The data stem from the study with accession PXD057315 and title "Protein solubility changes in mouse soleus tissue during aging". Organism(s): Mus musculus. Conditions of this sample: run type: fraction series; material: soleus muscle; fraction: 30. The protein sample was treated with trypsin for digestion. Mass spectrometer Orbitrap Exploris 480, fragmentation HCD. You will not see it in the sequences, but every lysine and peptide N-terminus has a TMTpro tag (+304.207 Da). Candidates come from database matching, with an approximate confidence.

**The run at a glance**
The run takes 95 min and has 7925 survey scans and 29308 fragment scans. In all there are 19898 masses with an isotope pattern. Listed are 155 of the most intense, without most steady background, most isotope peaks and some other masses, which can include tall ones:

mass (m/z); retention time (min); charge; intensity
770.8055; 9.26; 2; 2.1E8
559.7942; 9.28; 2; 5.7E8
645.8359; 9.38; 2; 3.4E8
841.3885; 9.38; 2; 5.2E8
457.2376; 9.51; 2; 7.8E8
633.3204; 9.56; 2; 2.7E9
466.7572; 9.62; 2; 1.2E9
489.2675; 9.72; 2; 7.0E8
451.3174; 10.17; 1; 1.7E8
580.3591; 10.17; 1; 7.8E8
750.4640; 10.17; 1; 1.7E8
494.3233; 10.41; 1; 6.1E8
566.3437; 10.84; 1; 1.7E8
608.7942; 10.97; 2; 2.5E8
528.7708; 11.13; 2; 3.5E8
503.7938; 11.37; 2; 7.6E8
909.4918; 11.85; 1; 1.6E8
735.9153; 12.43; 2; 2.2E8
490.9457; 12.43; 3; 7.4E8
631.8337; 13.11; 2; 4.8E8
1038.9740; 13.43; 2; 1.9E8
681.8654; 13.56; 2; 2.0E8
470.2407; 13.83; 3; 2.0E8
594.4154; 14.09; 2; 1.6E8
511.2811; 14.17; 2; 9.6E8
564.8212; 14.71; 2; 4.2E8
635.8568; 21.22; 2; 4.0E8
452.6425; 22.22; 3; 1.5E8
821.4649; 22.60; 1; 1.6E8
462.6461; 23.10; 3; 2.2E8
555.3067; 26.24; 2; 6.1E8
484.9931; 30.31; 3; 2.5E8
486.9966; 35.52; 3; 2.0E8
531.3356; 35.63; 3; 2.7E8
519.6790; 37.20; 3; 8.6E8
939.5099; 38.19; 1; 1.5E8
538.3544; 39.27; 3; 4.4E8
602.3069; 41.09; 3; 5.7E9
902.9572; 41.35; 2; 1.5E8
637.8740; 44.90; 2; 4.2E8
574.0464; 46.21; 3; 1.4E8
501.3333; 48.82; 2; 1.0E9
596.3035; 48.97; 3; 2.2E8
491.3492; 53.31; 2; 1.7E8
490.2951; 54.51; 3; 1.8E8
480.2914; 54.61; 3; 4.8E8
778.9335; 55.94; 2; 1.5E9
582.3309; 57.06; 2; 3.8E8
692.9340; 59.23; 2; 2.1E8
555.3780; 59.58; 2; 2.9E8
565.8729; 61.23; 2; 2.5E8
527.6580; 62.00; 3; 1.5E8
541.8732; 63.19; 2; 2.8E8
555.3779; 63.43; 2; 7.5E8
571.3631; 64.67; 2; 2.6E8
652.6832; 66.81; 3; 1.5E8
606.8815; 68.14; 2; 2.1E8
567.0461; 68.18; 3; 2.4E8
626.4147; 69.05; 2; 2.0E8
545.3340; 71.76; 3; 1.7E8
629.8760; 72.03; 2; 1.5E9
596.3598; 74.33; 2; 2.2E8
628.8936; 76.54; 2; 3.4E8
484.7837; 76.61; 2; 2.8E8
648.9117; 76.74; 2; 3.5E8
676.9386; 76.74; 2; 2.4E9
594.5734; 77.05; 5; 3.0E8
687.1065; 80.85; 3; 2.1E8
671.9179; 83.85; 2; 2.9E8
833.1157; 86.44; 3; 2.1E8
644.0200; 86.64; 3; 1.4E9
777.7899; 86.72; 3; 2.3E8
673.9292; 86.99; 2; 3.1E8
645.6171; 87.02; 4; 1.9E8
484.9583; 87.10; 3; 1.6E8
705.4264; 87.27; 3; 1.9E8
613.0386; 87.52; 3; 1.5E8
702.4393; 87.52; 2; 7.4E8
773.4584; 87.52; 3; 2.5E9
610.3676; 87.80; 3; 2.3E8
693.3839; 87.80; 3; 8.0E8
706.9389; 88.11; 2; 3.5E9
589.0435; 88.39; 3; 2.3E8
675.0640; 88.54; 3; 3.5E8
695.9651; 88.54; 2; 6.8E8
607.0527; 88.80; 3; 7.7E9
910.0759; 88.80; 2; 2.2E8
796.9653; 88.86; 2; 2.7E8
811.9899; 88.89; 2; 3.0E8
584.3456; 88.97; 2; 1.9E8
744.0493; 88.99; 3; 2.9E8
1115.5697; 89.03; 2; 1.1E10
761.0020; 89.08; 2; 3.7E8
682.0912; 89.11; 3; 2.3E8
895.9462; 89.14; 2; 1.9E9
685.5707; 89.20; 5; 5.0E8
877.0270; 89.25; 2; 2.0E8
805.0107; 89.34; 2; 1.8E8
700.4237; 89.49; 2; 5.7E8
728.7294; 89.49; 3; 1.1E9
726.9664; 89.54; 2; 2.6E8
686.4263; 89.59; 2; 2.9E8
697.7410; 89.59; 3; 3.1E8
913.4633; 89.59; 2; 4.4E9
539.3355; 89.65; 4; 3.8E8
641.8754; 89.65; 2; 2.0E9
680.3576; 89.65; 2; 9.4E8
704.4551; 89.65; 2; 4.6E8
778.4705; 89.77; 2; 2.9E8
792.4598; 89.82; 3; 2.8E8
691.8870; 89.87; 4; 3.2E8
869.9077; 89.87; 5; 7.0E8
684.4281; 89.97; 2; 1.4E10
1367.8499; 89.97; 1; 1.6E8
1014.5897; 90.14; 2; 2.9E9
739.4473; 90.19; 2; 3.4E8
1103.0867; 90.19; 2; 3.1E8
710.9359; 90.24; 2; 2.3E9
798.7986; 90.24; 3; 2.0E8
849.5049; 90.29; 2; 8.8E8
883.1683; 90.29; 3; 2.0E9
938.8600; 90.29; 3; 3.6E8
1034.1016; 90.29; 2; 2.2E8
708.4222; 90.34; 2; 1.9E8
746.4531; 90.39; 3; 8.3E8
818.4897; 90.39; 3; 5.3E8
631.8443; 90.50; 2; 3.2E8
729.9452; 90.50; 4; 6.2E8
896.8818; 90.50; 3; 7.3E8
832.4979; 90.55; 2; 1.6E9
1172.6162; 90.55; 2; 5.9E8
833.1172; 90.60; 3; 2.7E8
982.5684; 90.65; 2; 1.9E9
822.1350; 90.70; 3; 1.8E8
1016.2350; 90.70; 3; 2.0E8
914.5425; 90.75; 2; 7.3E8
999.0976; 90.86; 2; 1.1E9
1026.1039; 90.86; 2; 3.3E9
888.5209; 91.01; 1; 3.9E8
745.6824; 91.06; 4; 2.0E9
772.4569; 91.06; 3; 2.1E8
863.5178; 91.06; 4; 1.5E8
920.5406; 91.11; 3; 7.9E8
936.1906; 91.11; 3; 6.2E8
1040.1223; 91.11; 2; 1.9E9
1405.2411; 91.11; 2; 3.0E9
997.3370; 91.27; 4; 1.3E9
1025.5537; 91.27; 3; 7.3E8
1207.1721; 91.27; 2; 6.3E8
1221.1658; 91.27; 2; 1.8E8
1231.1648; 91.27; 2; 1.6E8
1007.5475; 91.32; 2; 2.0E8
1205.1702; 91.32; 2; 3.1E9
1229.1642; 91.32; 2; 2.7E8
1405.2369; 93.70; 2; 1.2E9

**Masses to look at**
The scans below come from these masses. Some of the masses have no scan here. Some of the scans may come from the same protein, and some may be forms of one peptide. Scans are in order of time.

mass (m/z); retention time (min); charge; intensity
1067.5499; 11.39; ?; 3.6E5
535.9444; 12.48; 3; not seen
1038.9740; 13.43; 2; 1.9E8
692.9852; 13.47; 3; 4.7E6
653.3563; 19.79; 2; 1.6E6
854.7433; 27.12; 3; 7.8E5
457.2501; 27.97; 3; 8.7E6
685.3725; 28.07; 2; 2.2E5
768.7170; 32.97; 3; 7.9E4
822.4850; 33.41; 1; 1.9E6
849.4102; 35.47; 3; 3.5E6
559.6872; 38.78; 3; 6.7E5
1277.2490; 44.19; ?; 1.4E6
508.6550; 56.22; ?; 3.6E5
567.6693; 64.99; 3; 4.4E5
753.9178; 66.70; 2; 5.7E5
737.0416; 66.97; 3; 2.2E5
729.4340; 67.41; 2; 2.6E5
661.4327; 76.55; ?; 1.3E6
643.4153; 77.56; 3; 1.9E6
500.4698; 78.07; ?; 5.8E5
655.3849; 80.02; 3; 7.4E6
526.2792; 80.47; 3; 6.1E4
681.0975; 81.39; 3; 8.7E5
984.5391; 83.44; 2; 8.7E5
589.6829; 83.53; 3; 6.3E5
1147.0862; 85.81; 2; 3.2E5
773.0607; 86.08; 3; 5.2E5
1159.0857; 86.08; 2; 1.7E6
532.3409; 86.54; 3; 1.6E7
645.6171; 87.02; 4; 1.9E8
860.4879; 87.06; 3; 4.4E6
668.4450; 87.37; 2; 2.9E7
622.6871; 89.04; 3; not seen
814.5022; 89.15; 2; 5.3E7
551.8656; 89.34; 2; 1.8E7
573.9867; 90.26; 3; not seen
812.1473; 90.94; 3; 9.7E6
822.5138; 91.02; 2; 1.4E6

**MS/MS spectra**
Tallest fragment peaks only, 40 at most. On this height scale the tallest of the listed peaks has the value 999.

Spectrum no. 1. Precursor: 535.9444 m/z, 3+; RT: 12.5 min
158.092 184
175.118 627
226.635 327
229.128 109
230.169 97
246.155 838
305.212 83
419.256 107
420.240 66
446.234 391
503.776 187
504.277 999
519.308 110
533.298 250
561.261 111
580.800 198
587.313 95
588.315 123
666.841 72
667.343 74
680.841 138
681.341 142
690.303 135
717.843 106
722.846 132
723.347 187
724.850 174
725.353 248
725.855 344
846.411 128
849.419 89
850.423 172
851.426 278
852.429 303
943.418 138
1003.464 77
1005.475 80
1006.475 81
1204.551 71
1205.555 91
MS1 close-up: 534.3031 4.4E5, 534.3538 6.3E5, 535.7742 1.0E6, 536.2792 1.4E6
First choice: NNLNREDAEAR
P(correct): 0.99
Source protein: Dephospho-CoA kinase domain-containing protein (Dcakd, Q8BHC4)
Assigned peaks: 158.092 [y1-NH3+], 175.118 [y1+], 229.128 [y2-NH3+], 246.155 [y2+], 305.212 [cleaved tag], 419.256 [b1+], 446.234 [y4+], 533.298 [b2+], 561.261 [y5+], 580.800 [b7++], 680.841 [b9++], 681.341 [b9++ isotope], 690.303 [y6+], 943.418 [y8-NH3+]

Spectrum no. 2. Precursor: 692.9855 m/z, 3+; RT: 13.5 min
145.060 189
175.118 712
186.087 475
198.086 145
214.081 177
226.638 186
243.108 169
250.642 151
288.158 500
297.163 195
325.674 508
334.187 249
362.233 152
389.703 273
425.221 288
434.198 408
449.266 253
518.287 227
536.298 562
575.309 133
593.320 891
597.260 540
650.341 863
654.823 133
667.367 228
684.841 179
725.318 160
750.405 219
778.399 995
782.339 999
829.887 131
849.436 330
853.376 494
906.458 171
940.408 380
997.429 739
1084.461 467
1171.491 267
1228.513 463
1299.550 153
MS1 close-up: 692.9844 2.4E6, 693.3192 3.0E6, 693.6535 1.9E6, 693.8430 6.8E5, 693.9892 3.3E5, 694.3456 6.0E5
First choice: GSSGGQAGSSGSAGQYGSDR
P(correct): 0.99
Source protein: Myozenin-1 (Myoz1, Q9JK37)
Assigned peaks: 145.060 [SG internal], 175.118 [y1+], 186.087 [GQ internal], 243.108 [GGQ internal], 362.233 [b1+], 434.198 [y4+], 449.266 [b2+], 518.287 [b3-H2O+], 536.298 [b3+], 575.309 [b4-H2O+], 593.320 [b4+], 597.260 [y5+], 650.341 [b5+], 725.318 [y6+], 750.405 [a6+], 778.399 [b6+], 782.339 [y7+], 849.436 [b7+], 853.376 [y8+], 906.458 [b8+], 940.408 [y9+], 997.429 [y10+], 1084.461 [y11+], 1171.491 [y12+], 1228.513 [y13+], 1299.550 [y14+]

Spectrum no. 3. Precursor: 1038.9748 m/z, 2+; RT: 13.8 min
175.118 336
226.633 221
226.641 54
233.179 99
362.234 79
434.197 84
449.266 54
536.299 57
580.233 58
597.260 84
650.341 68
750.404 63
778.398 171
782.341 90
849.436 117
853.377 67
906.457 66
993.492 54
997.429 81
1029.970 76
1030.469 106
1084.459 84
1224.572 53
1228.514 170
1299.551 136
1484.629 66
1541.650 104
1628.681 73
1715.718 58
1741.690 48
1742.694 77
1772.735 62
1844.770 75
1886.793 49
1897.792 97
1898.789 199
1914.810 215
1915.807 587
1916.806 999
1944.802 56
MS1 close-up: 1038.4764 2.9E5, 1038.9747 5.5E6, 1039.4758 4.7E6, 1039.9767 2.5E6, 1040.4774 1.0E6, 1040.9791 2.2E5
Same neutral mass as scan 2, in a different charge state and at about the same time. The peaks in common include that scan's y4+, y5+, y7+, y8+, y10+, y11+, y13+ and y14+.
First choice: GSSGGQAGSSGSAGQYGSDR
P(correct): 0.99
Source protein: Myozenin-1 (Myoz1, Q9JK37)
Assigned peaks: 175.118 [y1+], 362.234 [b1+], 434.197 [y4+], 449.266 [b2+], 536.299 [b3+], 580.233 [y5-NH3+], 597.260 [y5+], 650.341 [b5+], 750.404 [a6+], 778.398 [b6+], 782.341 [y7+], 849.436 [b7+], 853.377 [y8+], 906.457 [b8+], 993.492 [b9+], 997.429 [y10+], 1029.970 [precursor-H2O++], 1030.469 [precursor-NH3++], 1084.459 [y11+], 1224.572 [b12+], 1228.514 [y13+], 1299.551 [y14+], 1484.629 [y16+], 1541.650 [y17+], 1628.681 [y18+], 1715.718 [y19+]

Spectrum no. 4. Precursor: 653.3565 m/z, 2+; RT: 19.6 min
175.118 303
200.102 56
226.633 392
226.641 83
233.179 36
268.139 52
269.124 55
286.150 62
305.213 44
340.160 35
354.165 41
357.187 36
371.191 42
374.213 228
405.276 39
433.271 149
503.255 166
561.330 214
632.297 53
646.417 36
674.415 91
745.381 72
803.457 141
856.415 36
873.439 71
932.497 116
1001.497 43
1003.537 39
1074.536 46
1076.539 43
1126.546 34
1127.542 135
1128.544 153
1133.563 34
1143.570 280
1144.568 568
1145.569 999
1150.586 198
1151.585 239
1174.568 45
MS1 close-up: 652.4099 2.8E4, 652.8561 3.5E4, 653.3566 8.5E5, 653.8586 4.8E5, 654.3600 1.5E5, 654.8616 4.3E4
First choice: QQLEEAQR
P(correct): 0.99
Source protein: Collagen alpha-3(VI) chain (Col6a3, E9PWQ3)
Assigned peaks: 175.118 [y1+], 286.150 [y2-NH3+], 305.213 [cleaved tag], 357.187 [y3-NH3+], 371.191 [QLE internal], 374.213 [y3+], 405.276 [a1+], 433.271 [b1+], 503.255 [y4+], 561.330 [b2+], 632.297 [y5+], 646.417 [a3+], 674.415 [b3+], 745.381 [y6+], 803.457 [b4+], 856.415 [y7-NH3+], 873.439 [y7+], 932.497 [b5+], 1003.537 [b6+]

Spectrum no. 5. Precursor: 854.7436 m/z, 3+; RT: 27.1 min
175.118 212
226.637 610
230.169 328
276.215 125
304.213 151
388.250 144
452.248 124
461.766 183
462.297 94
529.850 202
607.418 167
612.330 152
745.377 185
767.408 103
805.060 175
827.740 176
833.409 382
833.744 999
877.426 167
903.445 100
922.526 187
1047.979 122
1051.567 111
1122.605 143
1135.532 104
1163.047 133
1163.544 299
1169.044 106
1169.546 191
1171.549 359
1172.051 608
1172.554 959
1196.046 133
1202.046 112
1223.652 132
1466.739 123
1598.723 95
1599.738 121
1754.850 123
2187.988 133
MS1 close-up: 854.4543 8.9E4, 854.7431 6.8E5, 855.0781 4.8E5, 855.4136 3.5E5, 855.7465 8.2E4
First choice: M(+15.99)QNDSAENETAEGEEKR
P(correct): 0.99
Source protein: Caldesmon 1 (Cald1, E9QA15)
Assigned peaks: 175.118 [y1+], 304.213 [y2++], 452.248 [b1+], 461.766 [y5++], 607.418 [y2+], 612.330 [y8++], 745.377 [b4-CH4SO+], 833.409 [precursor-CH4SO+++], 833.744 [precursor-CH4SO+++ isotope], 877.426 [y13++], 903.445 [b6-CH4SO+], 922.526 [y5+], 1051.567 [y6+], 1122.605 [y7+], 1223.652 [y8+], 1466.739 [y10+]

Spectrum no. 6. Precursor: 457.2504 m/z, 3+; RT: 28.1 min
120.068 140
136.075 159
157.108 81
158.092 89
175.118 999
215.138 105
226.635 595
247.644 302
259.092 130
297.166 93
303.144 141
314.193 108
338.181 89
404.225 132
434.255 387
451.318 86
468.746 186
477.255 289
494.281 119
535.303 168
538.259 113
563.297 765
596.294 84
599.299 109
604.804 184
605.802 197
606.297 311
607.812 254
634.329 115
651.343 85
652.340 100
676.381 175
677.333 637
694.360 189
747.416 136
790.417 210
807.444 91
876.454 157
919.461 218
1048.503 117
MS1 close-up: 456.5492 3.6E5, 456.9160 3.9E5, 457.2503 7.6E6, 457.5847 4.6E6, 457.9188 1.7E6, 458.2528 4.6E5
First choice: EEIAEYRR
P(correct): 0.99
Source protein: Neurofilament medium polypeptide (Nefm, P08553)
Assigned peaks: 136.075 [imm Y], 157.108 [y1-H2O+], 158.092 [y1-NH3+], 175.118 [y1+], 247.644 [y3++], 314.193 [y2-NH3+], 404.225 [y6++], 434.255 [b1+], 468.746 [y7++], 477.255 [y3-NH3+], 494.281 [y3+], 535.303 [a2+], 563.297 [b2+], 606.297 [y4-NH3+], 676.381 [b3+], 677.333 [y5-NH3+], 694.360 [y5+], 747.416 [b4+], 790.417 [y6-NH3+], 807.444 [y6+], 876.454 [b5+], 919.461 [y7-NH3+]

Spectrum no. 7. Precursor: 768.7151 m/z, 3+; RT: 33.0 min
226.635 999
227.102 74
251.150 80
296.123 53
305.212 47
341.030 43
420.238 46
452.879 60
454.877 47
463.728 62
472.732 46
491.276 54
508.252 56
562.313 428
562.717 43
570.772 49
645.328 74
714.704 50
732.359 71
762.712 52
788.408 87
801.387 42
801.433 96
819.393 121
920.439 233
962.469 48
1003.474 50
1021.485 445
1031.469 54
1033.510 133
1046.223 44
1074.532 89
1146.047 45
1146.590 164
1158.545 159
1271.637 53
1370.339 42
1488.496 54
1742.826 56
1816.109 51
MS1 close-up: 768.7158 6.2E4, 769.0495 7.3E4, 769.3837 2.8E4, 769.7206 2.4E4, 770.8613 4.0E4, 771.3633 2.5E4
First choice: DAAPESSALHTTSSPTSQGR
P(correct): 0.99
Source protein: FH1/FH2 domain-containing protein 3 (Fhod3, Q76LL6)
Assigned peaks: 227.102 [PE internal], 251.150 [LH internal], 305.212 [cleaved tag], 420.238 [b1+], 491.276 [b2+], 562.313 [b3+], 570.772 [y11-H2O++], 645.328 [y6+], 732.359 [y7+], 762.712 [precursor-H2O+++], 788.408 [b5+], 801.387 [y8-H2O+], 819.393 [y8+], 920.439 [y9+], 962.469 [b7+], 1003.474 [y10-H2O+], 1021.485 [y10+], 1033.510 [b8+], 1146.590 [b9+], 1158.545 [y11+], 1271.637 [y12+], 1742.826 [y17+]

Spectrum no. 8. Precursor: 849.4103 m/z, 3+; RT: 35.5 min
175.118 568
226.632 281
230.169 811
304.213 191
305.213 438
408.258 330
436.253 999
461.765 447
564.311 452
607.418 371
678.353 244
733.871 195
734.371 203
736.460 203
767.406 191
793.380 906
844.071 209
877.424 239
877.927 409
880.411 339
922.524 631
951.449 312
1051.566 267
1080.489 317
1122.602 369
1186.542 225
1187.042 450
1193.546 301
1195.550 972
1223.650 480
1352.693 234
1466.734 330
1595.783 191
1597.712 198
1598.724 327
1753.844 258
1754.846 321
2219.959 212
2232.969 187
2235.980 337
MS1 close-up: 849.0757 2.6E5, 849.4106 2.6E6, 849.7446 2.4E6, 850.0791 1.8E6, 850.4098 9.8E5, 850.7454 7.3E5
Against scan 5, this peptide measures about 16.00 Da lighter. Shared peaks include that scan's y2++, y5+, y5++, y6+, y7+, y8+, y10+ and y13++. Shifted by that mass: scan 5's b1+ to 436.253.
First choice: MQNDSAENETAEGEEKR
P(correct): 0.99
Source protein: Caldesmon 1 (Cald1, E9QA15)
Assigned peaks: 175.118 [y1+], 304.213 [y2++], 305.213 [cleaved tag], 408.258 [a1+], 436.253 [b1+], 461.765 [y5++], 564.311 [b2+], 607.418 [y2+], 678.353 [b3+], 733.871 [y10++], 734.371 [y10++ isotope], 736.460 [y3+], 793.380 [b4+], 877.424 [y13++], 877.927 [y13++ isotope], 880.411 [b5+], 922.524 [y5+], 951.449 [b6+], 1051.566 [y6+], 1080.489 [b7+], 1122.602 [y7+], 1223.650 [y8+], 1352.693 [y9+], 1466.734 [y10+], 1595.783 [y11+], 1753.844 [y13+], 1754.846 [y13+ isotope]

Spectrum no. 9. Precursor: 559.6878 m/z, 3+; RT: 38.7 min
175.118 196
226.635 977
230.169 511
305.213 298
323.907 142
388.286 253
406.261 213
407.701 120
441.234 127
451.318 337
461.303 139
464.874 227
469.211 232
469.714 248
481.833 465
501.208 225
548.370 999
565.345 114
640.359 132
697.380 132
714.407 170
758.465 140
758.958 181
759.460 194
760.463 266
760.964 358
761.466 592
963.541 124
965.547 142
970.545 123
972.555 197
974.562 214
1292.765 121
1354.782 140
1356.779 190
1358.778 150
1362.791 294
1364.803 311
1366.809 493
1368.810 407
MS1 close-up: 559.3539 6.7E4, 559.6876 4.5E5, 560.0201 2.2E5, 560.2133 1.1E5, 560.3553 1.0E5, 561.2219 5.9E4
First choice: TAYGKPK
P(correct): 0.99
Source protein: Inner nuclear membrane protein Man1 (Lemd3, Q9WU40)
Assigned peaks: 305.213 [cleaved tag], 406.261 [b1+], 451.318 [y1+], 548.370 [y2+], 565.345 [b5++], 640.359 [b3+], 697.380 [b4+]

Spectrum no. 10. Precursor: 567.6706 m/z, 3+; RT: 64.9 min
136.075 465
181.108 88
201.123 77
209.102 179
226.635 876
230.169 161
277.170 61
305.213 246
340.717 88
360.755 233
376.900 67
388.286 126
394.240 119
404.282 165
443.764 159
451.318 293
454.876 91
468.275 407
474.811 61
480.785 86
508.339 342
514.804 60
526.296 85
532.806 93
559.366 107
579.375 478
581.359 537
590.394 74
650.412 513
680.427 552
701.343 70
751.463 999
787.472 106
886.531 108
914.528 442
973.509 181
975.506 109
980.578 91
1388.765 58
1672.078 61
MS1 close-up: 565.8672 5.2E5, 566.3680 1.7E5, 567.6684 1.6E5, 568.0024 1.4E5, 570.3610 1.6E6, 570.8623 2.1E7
First choice: YIVAYHAAGK
P(correct): 0.99
Source protein: Pseudouridylate synthase 7 homolog (Pus7, Q91VU7)
Assigned peaks: 136.075 [imm Y], 181.108 [HA-CO internal], 209.102 [HA internal], 305.213 [cleaved tag], 394.240 [y5++], 451.318 [y1+], 468.275 [b1+], 508.339 [y2+], 526.296 [b6++], 579.375 [y3+], 581.359 [b2+], 650.412 [y4+], 680.427 [b3+], 751.463 [b4+], 787.472 [y5+], 886.531 [a5+], 914.528 [b5+]

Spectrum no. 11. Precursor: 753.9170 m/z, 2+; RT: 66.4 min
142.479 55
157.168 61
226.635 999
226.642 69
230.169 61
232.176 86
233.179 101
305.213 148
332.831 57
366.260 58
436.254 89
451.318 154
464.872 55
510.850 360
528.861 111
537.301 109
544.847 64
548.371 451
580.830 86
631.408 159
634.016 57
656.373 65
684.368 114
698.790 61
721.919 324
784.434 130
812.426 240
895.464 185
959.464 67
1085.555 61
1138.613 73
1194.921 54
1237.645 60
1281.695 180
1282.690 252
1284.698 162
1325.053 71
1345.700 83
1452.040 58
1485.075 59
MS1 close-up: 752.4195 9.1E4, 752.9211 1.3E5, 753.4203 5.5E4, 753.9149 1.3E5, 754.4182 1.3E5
First choice: MTFQM(+15.99)PK
P(correct): 0.99
Source protein: Myozenin-1 (Myoz1, Q9JK37)
Assigned peaks: 305.213 [cleaved tag], 436.254 [b1+], 451.318 [y1+], 537.301 [b2+], 548.371 [y2+], 631.408 [y3-CH4SO+], 656.373 [a3+], 684.368 [b3+], 721.919 [precursor-CH4SO++], 784.434 [a4+], 812.426 [b4+], 895.464 [b5-CH4SO+], 959.464 [b5+]

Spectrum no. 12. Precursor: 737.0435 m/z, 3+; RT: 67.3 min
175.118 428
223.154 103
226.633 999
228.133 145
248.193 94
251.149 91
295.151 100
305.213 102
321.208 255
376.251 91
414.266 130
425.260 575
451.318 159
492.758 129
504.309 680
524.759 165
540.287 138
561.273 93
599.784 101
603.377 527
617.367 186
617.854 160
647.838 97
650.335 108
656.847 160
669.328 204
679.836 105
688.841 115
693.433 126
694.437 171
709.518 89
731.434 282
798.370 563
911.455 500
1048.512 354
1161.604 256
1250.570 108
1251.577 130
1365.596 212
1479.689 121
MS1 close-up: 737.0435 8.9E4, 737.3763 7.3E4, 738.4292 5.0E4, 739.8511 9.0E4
First choice: AQVQLDSDHLEEDIHR
P(correct): 0.99
Source protein: Neurofilament medium polypeptide (Nefm, P08553)
Assigned peaks: 175.118 [y1+], 223.154 [HL-CO internal], 228.133 [QV internal], 251.149 [HL internal], 295.151 [y2-NH3+], 305.213 [cleaved tag], 376.251 [b1+], 425.260 [y3+], 504.309 [b2+], 524.759 [y8++], 540.287 [y4+], 603.377 [b3+], 669.328 [y5+], 731.434 [b4+], 798.370 [y6+], 911.455 [y7+], 1048.512 [y8+], 1161.604 [b8+], 1250.570 [y10+], 1251.577 [y10+ isotope], 1365.596 [y11+]

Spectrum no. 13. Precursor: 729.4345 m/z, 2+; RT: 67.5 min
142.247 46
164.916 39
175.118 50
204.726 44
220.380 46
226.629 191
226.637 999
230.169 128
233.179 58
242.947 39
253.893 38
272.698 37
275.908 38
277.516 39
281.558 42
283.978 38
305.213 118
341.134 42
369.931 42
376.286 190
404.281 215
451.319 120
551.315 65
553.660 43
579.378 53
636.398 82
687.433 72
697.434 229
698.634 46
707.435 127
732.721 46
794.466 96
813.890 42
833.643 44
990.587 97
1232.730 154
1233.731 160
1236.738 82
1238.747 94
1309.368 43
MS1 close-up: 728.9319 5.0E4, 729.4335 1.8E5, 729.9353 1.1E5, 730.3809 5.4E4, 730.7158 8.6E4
First choice: VM(+15.99)LSAGQK
P(correct): 0.99
Source protein: Tensin-1 (Tns1, E9Q0S6)
Assigned peaks: 305.213 [cleaved tag], 376.286 [a1+], 404.281 [b1+], 451.319 [y1+], 551.315 [b2+], 579.378 [y2+], 636.398 [y3+], 687.433 [b4-CH4SO+], 697.434 [precursor-CH4SO++], 707.435 [y4+], 794.466 [y5+], 990.587 [y7-CH4SO+]

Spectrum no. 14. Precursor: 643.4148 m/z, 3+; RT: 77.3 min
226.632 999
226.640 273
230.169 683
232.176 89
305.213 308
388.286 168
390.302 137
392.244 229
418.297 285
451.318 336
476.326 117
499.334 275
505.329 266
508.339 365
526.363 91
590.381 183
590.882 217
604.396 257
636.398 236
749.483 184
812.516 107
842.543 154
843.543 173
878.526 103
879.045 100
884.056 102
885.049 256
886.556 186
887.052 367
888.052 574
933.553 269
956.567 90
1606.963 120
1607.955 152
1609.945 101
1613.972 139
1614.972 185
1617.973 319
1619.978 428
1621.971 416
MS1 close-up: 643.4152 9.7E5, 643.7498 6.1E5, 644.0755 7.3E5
First choice: IKTVELQGK
P(correct): 0.99
Source protein: Ras-related protein Rab-10 (Rab10, P61027)
Assigned peaks: 305.213 [cleaved tag], 390.302 [a1+], 418.297 [b1+], 451.318 [y1+], 476.326 [b3++], 508.339 [y2+], 590.381 [b5++], 590.882 [b5++ isotope], 636.398 [y3+], 749.483 [y4+], 878.526 [y5+]

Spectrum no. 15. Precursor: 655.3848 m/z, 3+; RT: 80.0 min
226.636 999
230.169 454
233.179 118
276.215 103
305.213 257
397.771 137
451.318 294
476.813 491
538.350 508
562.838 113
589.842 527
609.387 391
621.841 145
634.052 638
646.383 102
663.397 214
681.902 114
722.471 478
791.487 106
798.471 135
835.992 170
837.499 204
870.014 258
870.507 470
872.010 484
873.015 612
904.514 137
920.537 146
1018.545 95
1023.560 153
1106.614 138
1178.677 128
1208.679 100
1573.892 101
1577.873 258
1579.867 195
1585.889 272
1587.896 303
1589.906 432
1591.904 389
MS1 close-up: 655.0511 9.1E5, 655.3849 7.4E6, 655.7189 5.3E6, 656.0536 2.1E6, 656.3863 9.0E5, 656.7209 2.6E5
First choice: GKWM(+15.99)DLASK
P(correct): 0.98
Source protein: Myosin-binding protein C, slow-type (Mybpc1, A0A571BEN1)
Assigned peaks: 305.213 [cleaved tag], 397.771 [b2++], 451.318 [y1+], 538.350 [y2+], 609.387 [y3+], 621.841 [b5++], 634.052 [precursor-CH4SO+++], 722.471 [y4+], 837.499 [y5+], 920.537 [y6-CH4SO+], 1106.614 [y7-CH4SO+], 1178.677 [b5-CH4SO+], 1585.889 [y8-NH3+]

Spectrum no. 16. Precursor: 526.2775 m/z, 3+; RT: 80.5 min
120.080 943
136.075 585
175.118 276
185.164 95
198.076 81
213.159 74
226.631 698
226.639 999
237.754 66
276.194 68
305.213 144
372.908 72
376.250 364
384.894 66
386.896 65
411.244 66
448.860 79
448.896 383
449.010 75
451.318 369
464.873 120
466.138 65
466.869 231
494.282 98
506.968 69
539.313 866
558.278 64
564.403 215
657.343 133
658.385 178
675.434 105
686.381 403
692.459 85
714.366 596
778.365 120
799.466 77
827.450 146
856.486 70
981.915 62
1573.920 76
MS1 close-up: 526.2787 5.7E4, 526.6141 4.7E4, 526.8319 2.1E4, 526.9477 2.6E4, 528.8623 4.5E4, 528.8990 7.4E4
First choice: AYFLGYM(+15.99)VHR
P(correct): 0.99
Source protein: DNA-directed RNA polymerase II subunit RPB2 (Polr2b, Q8CFI7)
Assigned peaks: 120.080 [imm F], 136.075 [imm Y], 175.118 [y1+], 305.213 [cleaved tag], 376.250 [b1+], 411.244 [y3+], 494.282 [y4-CH4SO+], 539.313 [b2+], 558.278 [y4+], 657.343 [y5-CH4SO+], 658.385 [a3+], 686.381 [b3+], 714.366 [y6-CH4SO+], 778.365 [y6+], 799.466 [b4+], 827.450 [y7-CH4SO+], 856.486 [b5+]

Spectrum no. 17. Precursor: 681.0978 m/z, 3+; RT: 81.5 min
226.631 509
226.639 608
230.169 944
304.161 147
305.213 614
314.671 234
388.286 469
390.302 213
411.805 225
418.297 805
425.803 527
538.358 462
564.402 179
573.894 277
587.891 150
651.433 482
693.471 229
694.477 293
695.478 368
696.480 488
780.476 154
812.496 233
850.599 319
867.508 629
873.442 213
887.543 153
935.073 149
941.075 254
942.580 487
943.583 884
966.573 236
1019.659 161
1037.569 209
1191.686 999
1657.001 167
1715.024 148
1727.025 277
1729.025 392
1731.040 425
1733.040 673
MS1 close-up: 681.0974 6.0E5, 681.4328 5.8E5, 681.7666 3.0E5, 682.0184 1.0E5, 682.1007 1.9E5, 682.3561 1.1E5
First choice: LKPQVSESKL
P(correct): 0.99
Source protein: Acyl-coenzyme A thioesterase 8 (Acot8, P58137)
Assigned peaks: 305.213 [cleaved tag], 390.302 [a1+], 418.297 [b1+], 425.803 [b2++], 538.358 [b4++], 564.402 [y2+], 587.891 [b5++], 651.433 [y3+], 780.476 [y4+], 812.496 [y9++], 850.599 [b2+], 867.508 [y5+], 966.573 [y6+], 1191.686 [y8+]

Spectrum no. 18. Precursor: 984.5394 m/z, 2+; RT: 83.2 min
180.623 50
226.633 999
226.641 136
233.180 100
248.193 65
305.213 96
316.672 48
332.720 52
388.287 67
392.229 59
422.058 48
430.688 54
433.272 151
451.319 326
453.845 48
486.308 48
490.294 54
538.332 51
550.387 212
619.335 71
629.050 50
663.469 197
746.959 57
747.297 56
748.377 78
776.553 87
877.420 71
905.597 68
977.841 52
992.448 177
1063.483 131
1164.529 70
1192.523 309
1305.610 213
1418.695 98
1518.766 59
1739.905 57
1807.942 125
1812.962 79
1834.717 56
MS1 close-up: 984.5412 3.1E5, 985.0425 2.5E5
First choice: QGEEEDAEIIVK
P(correct): 0.99
Source protein: Poly(U)-binding-splicing factor PUF60 (Puf60, Q3UEB3)
Assigned peaks: 305.213 [cleaved tag], 433.272 [b1+], 451.319 [y1+], 490.294 [b2+], 550.387 [y2+], 619.335 [b3+], 663.469 [y3+], 748.377 [b4+], 776.553 [y4+], 877.420 [b5+], 905.597 [y5+], 992.448 [b6+], 1063.483 [b7+], 1164.529 [a8+], 1192.523 [b8+], 1305.610 [b9+], 1418.695 [b10+]

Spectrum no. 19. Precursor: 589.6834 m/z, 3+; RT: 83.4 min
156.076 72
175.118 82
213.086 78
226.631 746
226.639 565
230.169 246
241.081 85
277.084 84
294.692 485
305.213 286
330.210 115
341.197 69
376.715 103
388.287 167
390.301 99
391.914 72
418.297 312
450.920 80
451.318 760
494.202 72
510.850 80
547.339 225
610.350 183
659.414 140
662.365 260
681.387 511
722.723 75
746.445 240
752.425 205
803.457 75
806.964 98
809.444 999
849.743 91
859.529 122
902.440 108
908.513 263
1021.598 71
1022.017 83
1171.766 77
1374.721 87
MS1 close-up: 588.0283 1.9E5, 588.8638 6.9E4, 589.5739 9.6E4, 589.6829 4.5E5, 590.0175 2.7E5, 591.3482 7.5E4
First choice: GFTAAGVLSAHK
P(correct): 0.99
Source protein: Pyrroline-5-carboxylate reductase 2 (Pycr2, Q922Q4)
Assigned peaks: 294.692 [y2++], 305.213 [cleaved tag], 330.210 [y3++], 451.318 [y1+], 610.350 [b3+], 659.414 [y3+], 681.387 [b4+], 746.445 [y4+], 752.425 [b5+], 809.444 [b6+], 859.529 [y5+], 908.513 [b7+], 1021.598 [b8+]

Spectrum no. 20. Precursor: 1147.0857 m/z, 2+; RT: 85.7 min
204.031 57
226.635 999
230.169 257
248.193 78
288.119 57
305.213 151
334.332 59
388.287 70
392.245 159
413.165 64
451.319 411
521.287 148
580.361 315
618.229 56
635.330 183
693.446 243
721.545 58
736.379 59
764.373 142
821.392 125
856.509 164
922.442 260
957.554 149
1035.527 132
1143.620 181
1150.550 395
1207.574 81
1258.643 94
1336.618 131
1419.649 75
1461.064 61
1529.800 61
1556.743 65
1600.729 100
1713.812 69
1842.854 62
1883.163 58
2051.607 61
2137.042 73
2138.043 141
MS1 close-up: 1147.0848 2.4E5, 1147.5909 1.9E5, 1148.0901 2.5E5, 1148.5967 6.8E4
First choice: SENEGTLDGETYIEK
P(correct): 0.99
Source protein: Kinesin-like protein KIF13A (Kif13a, Q9EQW7)
Assigned peaks: 288.119 [EGT internal], 305.213 [cleaved tag], 392.245 [b1+], 451.319 [y1+], 521.287 [b2+], 580.361 [y2+], 635.330 [b3+], 693.446 [y3+], 736.379 [a4+], 764.373 [b4+], 821.392 [b5+], 856.509 [y4+], 922.442 [b6+], 957.554 [y5+], 1035.527 [b7+], 1143.620 [y7+], 1150.550 [b8+], 1207.574 [b9+], 1258.643 [y8+], 1336.618 [b10+], 1419.649 [b11-H2O+], 1529.800 [y11+], 1600.729 [b12+], 1713.812 [b13+], 1842.854 [b14+]

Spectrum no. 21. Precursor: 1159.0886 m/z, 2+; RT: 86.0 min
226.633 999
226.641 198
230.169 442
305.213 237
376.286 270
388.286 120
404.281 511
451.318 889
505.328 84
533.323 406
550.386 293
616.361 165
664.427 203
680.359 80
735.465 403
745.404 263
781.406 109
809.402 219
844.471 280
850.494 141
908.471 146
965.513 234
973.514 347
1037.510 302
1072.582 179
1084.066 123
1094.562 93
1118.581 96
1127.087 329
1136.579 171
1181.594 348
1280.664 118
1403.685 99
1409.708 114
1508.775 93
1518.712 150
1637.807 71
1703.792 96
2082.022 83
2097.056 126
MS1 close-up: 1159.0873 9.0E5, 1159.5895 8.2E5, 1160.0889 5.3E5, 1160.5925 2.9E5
First choice: VEM(+15.99)EVEVSEDDANVK
P(correct): 0.99
Source protein: Myosin-binding protein C, slow-type (Mybpc1, A0A571BEN1)
Assigned peaks: 305.213 [cleaved tag], 376.286 [a1+], 404.281 [b1+], 451.318 [y1+], 505.328 [a2+], 533.323 [b2+], 550.386 [y2+], 616.361 [b3-CH4SO+], 664.427 [y3+], 680.359 [b3+], 735.465 [y4+], 745.404 [b4-CH4SO+], 781.406 [a4+], 809.402 [b4+], 844.471 [b5-CH4SO+], 850.494 [y5+], 908.471 [b5+], 965.513 [y6+], 973.514 [b6-CH4SO+], 1037.510 [b6+], 1072.582 [b7-CH4SO+], 1094.562 [y7+], 1127.087 [precursor-CH4SO++], 1136.579 [b7+], 1181.594 [y8+], 1280.664 [y9+], 1403.685 [b10-CH4SO+], 1409.708 [y10+], 1508.775 [y11+], 1518.712 [b11-CH4SO+], 1637.807 [y12+], 1703.792 [b13-CH4SO+]

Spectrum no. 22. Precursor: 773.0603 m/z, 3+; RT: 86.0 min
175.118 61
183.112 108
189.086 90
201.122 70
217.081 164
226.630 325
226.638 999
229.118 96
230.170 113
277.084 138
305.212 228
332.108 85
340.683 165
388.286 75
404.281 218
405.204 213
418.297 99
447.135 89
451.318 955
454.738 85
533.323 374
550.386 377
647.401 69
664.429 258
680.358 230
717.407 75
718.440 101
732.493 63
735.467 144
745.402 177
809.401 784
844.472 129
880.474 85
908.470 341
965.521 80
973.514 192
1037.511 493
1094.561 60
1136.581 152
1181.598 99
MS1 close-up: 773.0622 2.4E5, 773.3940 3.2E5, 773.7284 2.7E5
The same neutral mass as scan 21, at another charge and at about the same time. The peaks in common include that scan's b7+, y1+, y2+, y3+, y4+, y6+, y7+ and y8+.
First choice: VEM(+15.99)EVEVSEDDANVK
P(correct): 0.99
Source protein: Myosin-binding protein C, slow-type (Mybpc1, A0A571BEN1)
Assigned peaks: 189.086 [SE-CO internal], 201.122 [EV-CO internal], 217.081 [SE internal], 229.118 [EV internal], 277.084 [EM(+15.99) internal], 305.212 [cleaved tag], 332.108 [SED internal], 404.281 [b1+], 447.135 [SEDD internal], 451.318 [y1+], 533.323 [b2+], 550.386 [y2+], 647.401 [y3-NH3+], 664.429 [y3+], 680.358 [b3+], 718.440 [y4-NH3+], 735.467 [y4+], 745.402 [b4-CH4SO+], 809.401 [b4+], 844.472 [b5-CH4SO+], 880.474 [a5+], 908.470 [b5+], 965.521 [y6+], 973.514 [b6-CH4SO+], 1037.511 [b6+], 1094.561 [y7+], 1136.581 [b7+], 1181.598 [y8+]

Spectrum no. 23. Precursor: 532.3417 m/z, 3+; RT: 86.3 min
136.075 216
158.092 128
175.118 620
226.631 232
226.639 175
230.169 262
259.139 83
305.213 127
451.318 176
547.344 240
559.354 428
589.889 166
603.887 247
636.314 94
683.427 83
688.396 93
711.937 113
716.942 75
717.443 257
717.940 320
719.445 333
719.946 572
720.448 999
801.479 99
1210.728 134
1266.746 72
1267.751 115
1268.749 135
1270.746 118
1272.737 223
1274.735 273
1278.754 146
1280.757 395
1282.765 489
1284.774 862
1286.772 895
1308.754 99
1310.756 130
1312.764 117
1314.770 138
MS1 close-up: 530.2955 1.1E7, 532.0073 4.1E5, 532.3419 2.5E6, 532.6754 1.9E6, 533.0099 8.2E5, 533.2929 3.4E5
First choice: GKLEGLLTR
P(correct): 0.99
Source protein: 5-oxoprolinase (Oplah, Q8K010)
Assigned peaks: 158.092 [y1-NH3+], 175.118 [y1+], 259.139 [y2-NH3+], 305.213 [cleaved tag], 547.344 [b5++], 559.354 [y5+], 603.887 [b6++], 688.396 [y6+], 801.479 [y7+]

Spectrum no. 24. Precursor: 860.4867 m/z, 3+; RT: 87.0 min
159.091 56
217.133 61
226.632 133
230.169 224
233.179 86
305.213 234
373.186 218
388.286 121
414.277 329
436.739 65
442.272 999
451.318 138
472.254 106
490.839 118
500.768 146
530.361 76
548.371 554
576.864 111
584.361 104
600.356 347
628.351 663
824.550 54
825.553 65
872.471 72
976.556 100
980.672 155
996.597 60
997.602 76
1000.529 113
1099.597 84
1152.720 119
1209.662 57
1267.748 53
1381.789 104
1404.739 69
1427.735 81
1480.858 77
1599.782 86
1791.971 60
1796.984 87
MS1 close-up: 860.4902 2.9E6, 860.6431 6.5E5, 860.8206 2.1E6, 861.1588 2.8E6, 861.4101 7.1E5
First choice: HWPFQVVNDGDKPK
P(correct): 0.99
Source protein: Heat shock 70 kDa protein 1A (Hspa1a, Q61696) (or a close relative)
Assigned peaks: 159.091 [imm W], 305.213 [cleaved tag], 373.186 [PFQ internal], 414.277 [a1+], 436.739 [b4++], 442.272 [b1+], 451.318 [y1+], 472.254 [PFQV internal], 490.839 [y3++], 500.768 [b5++], 530.361 [y2-H2O+], 548.371 [y2+], 576.864 [y5++], 600.356 [a2+], 628.351 [b2+], 872.471 [b4+], 976.556 [y12++], 980.672 [y3+], 1000.529 [b5+], 1099.597 [b6+], 1152.720 [y5+], 1267.748 [y6+], 1381.789 [y7+], 1427.735 [b9+], 1480.858 [y8+], 1599.782 [b11+]

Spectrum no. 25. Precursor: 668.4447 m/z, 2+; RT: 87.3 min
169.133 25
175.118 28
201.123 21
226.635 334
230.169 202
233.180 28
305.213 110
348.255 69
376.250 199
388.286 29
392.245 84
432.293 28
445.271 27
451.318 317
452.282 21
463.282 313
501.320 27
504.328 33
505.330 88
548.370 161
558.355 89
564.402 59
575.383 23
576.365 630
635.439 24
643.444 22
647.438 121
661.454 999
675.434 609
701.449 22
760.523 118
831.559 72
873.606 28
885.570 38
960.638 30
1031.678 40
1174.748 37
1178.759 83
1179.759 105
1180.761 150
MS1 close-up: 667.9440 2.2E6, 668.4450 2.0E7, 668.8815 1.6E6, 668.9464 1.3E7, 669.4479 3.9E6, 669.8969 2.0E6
First choice: ASLVPLK
P(correct): 0.99
Source protein: ATP synthase F(0) complex subunit f, mitochondrial (Atp5mf, P56135)
Assigned peaks: 201.123 [SL internal], 305.213 [cleaved tag], 348.255 [a1+], 376.250 [b1+], 445.271 [b2-H2O+], 451.318 [y1+], 463.282 [b2+], 548.370 [a3+], 558.355 [b3-H2O+], 564.402 [y2+], 576.365 [b3+], 643.444 [y3-H2O+], 647.438 [a4+], 661.454 [y3+], 675.434 [b4+], 760.523 [y4+], 873.606 [y5+], 885.570 [b6+], 960.638 [y6+]

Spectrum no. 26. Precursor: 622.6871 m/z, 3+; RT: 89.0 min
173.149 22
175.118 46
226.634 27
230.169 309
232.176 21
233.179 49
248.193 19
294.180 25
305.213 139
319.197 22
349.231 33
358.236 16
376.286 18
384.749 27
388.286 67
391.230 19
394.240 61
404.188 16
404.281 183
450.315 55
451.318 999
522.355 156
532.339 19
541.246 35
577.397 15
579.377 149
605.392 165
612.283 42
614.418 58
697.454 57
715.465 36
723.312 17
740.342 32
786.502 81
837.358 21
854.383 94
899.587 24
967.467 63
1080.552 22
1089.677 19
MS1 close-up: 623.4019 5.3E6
First choice: VPLTALLNQAHNDR
P(correct): 0.99
Source protein: TRIO and F-actin-binding protein (Triobp, Q99KW3)
Assigned peaks: 175.118 [y1+], 305.213 [cleaved tag], 376.286 [a1+], 404.188 [y3+], 404.281 [b1+], 541.246 [y4+], 612.283 [y5+], 614.418 [b3+], 697.454 [b4-H2O+], 715.465 [b4+], 723.312 [y6-NH3+], 740.342 [y6+], 786.502 [b5+], 837.358 [y7-NH3+], 854.383 [y7+], 899.587 [b6+], 967.467 [y8+], 1080.552 [y9+]

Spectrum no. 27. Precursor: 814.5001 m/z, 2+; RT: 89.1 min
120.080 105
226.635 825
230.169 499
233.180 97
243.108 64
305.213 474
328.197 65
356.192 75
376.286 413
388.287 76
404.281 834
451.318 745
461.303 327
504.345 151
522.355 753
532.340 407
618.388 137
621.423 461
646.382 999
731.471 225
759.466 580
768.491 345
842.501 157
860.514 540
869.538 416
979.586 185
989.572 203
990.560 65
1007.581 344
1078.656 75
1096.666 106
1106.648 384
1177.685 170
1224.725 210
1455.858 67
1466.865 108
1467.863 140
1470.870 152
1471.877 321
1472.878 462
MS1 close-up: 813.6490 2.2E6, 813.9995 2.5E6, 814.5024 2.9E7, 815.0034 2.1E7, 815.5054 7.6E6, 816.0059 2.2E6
First choice: VGANITFVAK
P(correct): 0.99
Source protein: Myosin-binding protein C, slow-type (Mybpc1, A0A571BEN1)
Assigned peaks: 120.080 [imm F], 243.108 [GAN internal], 305.213 [cleaved tag], 356.192 [GANI internal], 376.286 [a1+], 404.281 [b1+], 451.318 [y1+], 461.303 [b2+], 504.345 [a3+], 522.355 [y2+], 532.340 [b3+], 618.388 [a4+], 621.423 [y3+], 646.382 [b4+], 731.471 [a5+], 759.466 [b5+], 768.491 [y4+], 842.501 [b6-H2O+], 860.514 [b6+], 869.538 [y5+], 979.586 [a7+], 989.572 [b7-H2O+], 990.560 [b7-NH3+], 1007.581 [b7+], 1078.656 [y7-H2O+], 1096.666 [y7+], 1106.648 [b8+], 1177.685 [b9+], 1224.725 [y9+]

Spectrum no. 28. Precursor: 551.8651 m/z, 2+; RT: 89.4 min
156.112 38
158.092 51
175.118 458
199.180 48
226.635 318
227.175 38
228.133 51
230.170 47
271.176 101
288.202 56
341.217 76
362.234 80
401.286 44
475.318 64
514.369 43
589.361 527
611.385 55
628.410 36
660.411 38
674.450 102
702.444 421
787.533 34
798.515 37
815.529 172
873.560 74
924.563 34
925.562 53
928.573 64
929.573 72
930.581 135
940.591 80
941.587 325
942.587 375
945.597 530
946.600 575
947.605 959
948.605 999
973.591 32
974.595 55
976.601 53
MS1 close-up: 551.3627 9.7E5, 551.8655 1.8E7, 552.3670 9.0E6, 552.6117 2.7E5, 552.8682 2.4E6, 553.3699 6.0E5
First choice: GLNLLIR
P(correct): 0.90
Source protein: 5-oxoprolinase (Oplah, Q8K010)
Assigned peaks: 158.092 [y1-NH3+], 175.118 [y1+], 271.176 [y2-NH3+], 288.202 [y2+], 341.217 [LNL internal], 362.234 [b1+], 401.286 [y3+], 475.318 [b2+], 514.369 [y4+], 589.361 [b3+], 611.385 [y5-NH3+], 628.410 [y5+], 674.450 [a4+], 702.444 [b4+], 787.533 [a5+], 815.529 [b5+]

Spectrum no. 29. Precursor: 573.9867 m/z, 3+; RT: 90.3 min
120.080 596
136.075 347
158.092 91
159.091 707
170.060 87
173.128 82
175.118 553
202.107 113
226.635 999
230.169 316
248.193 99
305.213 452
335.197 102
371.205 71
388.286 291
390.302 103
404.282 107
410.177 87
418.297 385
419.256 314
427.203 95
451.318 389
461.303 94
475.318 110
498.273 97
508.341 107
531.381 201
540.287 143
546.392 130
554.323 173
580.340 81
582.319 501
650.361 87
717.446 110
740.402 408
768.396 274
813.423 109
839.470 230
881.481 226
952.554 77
First choice: NYWLVTVLHDR
P(correct): 0.99
Source protein: Prolyl-tRNA synthetase associated domain-containing protein 1 (Prorsd1, Q9D820)
Assigned peaks: 136.075 [imm Y], 158.092 [y1-NH3+], 159.091 [imm W], 175.118 [y1+], 305.213 [cleaved tag], 410.177 [y3-NH3+], 419.256 [b1+], 427.203 [y3+], 540.287 [y4+], 554.323 [a2+], 582.319 [b2+], 740.402 [y6+], 768.396 [b3+], 839.470 [y7+], 881.481 [b4+], 952.554 [y8+]

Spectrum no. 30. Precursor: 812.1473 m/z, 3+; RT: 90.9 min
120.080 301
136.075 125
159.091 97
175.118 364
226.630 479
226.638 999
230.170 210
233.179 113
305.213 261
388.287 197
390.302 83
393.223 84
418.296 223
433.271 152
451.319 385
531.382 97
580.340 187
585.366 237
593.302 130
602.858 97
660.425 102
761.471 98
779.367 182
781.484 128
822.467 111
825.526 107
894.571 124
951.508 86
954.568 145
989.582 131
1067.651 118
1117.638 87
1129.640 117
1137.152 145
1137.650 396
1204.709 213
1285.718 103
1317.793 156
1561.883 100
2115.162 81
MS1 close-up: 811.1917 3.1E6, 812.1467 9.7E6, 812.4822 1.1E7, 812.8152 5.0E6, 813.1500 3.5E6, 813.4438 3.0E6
First choice: LLETIDQLHLEFAKR
P(correct): 0.99
Source protein: Alpha-actinin-2 (Actn2, Q9JI91)
Assigned peaks: 120.080 [imm F], 175.118 [y1+], 305.213 [cleaved tag], 390.302 [a1+], 418.296 [b1+], 531.382 [b2+], 602.858 [y7++], 660.425 [b3+], 761.471 [b4+], 825.526 [y4+], 954.568 [y5+], 989.582 [b6+], 1067.651 [y6+], 1117.638 [b7+], 1204.709 [y7+], 1317.793 [y8+]

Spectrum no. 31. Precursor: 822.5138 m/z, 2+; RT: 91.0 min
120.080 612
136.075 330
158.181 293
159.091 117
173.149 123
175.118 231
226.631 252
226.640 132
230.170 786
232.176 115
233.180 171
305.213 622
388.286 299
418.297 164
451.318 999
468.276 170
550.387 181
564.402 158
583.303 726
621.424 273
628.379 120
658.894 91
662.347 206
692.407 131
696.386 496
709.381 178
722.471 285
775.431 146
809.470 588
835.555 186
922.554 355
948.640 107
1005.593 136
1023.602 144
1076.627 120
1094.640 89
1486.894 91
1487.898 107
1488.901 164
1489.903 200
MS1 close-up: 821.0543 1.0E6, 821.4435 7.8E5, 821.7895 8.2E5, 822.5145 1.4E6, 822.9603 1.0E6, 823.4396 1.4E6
First choice: YDILLTAVK
P(correct): 0.99
Source protein: Methionine aminopeptidase 2 (Metap2, O08663)
Assigned peaks: 136.075 [imm Y], 305.213 [cleaved tag], 451.318 [y1+], 468.276 [b1+], 550.387 [y2+], 583.303 [b2+], 621.424 [y3+], 696.386 [b3+], 722.471 [y4+], 809.470 [b4+], 835.555 [y5+], 922.554 [b5+], 948.640 [y6+], 1005.593 [b6-H2O+], 1023.602 [b6+], 1076.627 [b7-H2O+], 1094.640 [b7+]

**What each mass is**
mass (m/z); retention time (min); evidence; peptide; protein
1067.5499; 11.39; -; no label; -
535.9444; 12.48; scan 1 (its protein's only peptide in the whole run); NNLNREDAEAR; Dcakd (rests on one peptide)
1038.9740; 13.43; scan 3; GSSGGQAGSSGSAGQYGSDR; Myoz1
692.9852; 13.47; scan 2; GSSGGQAGSSGSAGQYGSDR; Myoz1
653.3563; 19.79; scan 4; QQLEEAQR; Col6a3
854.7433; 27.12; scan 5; M(+15.99)QNDSAENETAEGEEKR; Cald1
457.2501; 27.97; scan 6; EEIAEYRR; Nefm
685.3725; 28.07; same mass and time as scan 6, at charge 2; EEIAEYRR; Nefm
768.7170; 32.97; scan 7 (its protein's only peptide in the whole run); DAAPESSALHTTSSPTSQGR; Fhod3 (rests on one peptide)
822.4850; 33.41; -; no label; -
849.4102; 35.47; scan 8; MQNDSAENETAEGEEKR; Cald1
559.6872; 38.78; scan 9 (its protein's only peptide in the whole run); TAYGKPK; Lemd3 (rests on one peptide)
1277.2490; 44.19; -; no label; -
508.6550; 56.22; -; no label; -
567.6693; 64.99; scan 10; YIVAYHAAGK; Pus7
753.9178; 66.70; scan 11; MTFQM(+15.99)PK; Myoz1
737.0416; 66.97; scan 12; AQVQLDSDHLEEDIHR; Nefm
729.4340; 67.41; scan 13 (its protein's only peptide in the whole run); VM(+15.99)LSAGQK; Tns1 (rests on one peptide)
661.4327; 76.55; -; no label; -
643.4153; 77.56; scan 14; IKTVELQGK; Rab10
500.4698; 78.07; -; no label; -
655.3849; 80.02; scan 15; GKWM(+15.99)DLASK; Mybpc1
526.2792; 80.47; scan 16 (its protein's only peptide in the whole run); AYFLGYM(+15.99)VHR; Polr2b (rests on one peptide)
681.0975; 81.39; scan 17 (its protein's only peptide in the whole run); LKPQVSESKL; Acot8 (rests on one peptide)
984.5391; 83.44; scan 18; QGEEEDAEIIVK; Puf60
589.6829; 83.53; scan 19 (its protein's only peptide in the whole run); GFTAAGVLSAHK; Pycr2 (rests on one peptide)
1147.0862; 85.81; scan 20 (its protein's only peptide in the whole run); SENEGTLDGETYIEK; Kif13a (rests on one peptide)
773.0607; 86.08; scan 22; VEM(+15.99)EVEVSEDDANVK; Mybpc1
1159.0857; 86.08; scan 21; VEM(+15.99)EVEVSEDDANVK; Mybpc1
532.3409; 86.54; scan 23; GKLEGLLTR; Oplah
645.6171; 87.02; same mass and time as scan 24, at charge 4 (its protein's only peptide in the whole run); HWPFQVVNDGDKPK; Hspa1a (or a close relative) (rests on one peptide)
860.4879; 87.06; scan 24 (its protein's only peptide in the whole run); HWPFQVVNDGDKPK; Hspa1a (or a close relative) (rests on one peptide)
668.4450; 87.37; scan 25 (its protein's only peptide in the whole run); ASLVPLK; Atp5mf (rests on one peptide)
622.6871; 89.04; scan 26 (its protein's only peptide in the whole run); VPLTALLNQAHNDR; Triobp (rests on one peptide)
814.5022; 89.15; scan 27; VGANITFVAK; Mybpc1
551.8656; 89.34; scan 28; GLNLLIR; Oplah
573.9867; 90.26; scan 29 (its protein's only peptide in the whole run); NYWLVTVLHDR; Prorsd1 (rests on one peptide)
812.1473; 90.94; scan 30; LLETIDQLHLEFAKR; Actn2
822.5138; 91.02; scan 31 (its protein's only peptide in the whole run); YDILLTAVK; Metap2 (rests on one peptide)

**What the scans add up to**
- Scans 2, 3 and 11: 2 peptides of Myozenin-1 (Myoz1, Q9JK37). These scans cover residues 110-129 and 235-241 of its 296 residues.
- Scans 6 and 12: 2 peptides of Neurofilament medium polypeptide (Nefm, P08553). These scans cover residues 167-182 and 313-320 of its 848 residues.
- Scans 15, 21, 22 and 27: 3 peptides of Myosin-binding protein C, slow-type (Mybpc1, A0A571BEN1). These scans cover residues 58-67, 84-92 and 346-360 of its 1139 residues.
- Scans 23 and 28: 2 peptides of 5-oxoprolinase (Oplah, Q8K010). These scans cover residues 174-182 and 1215-1221 of its 1288 residues.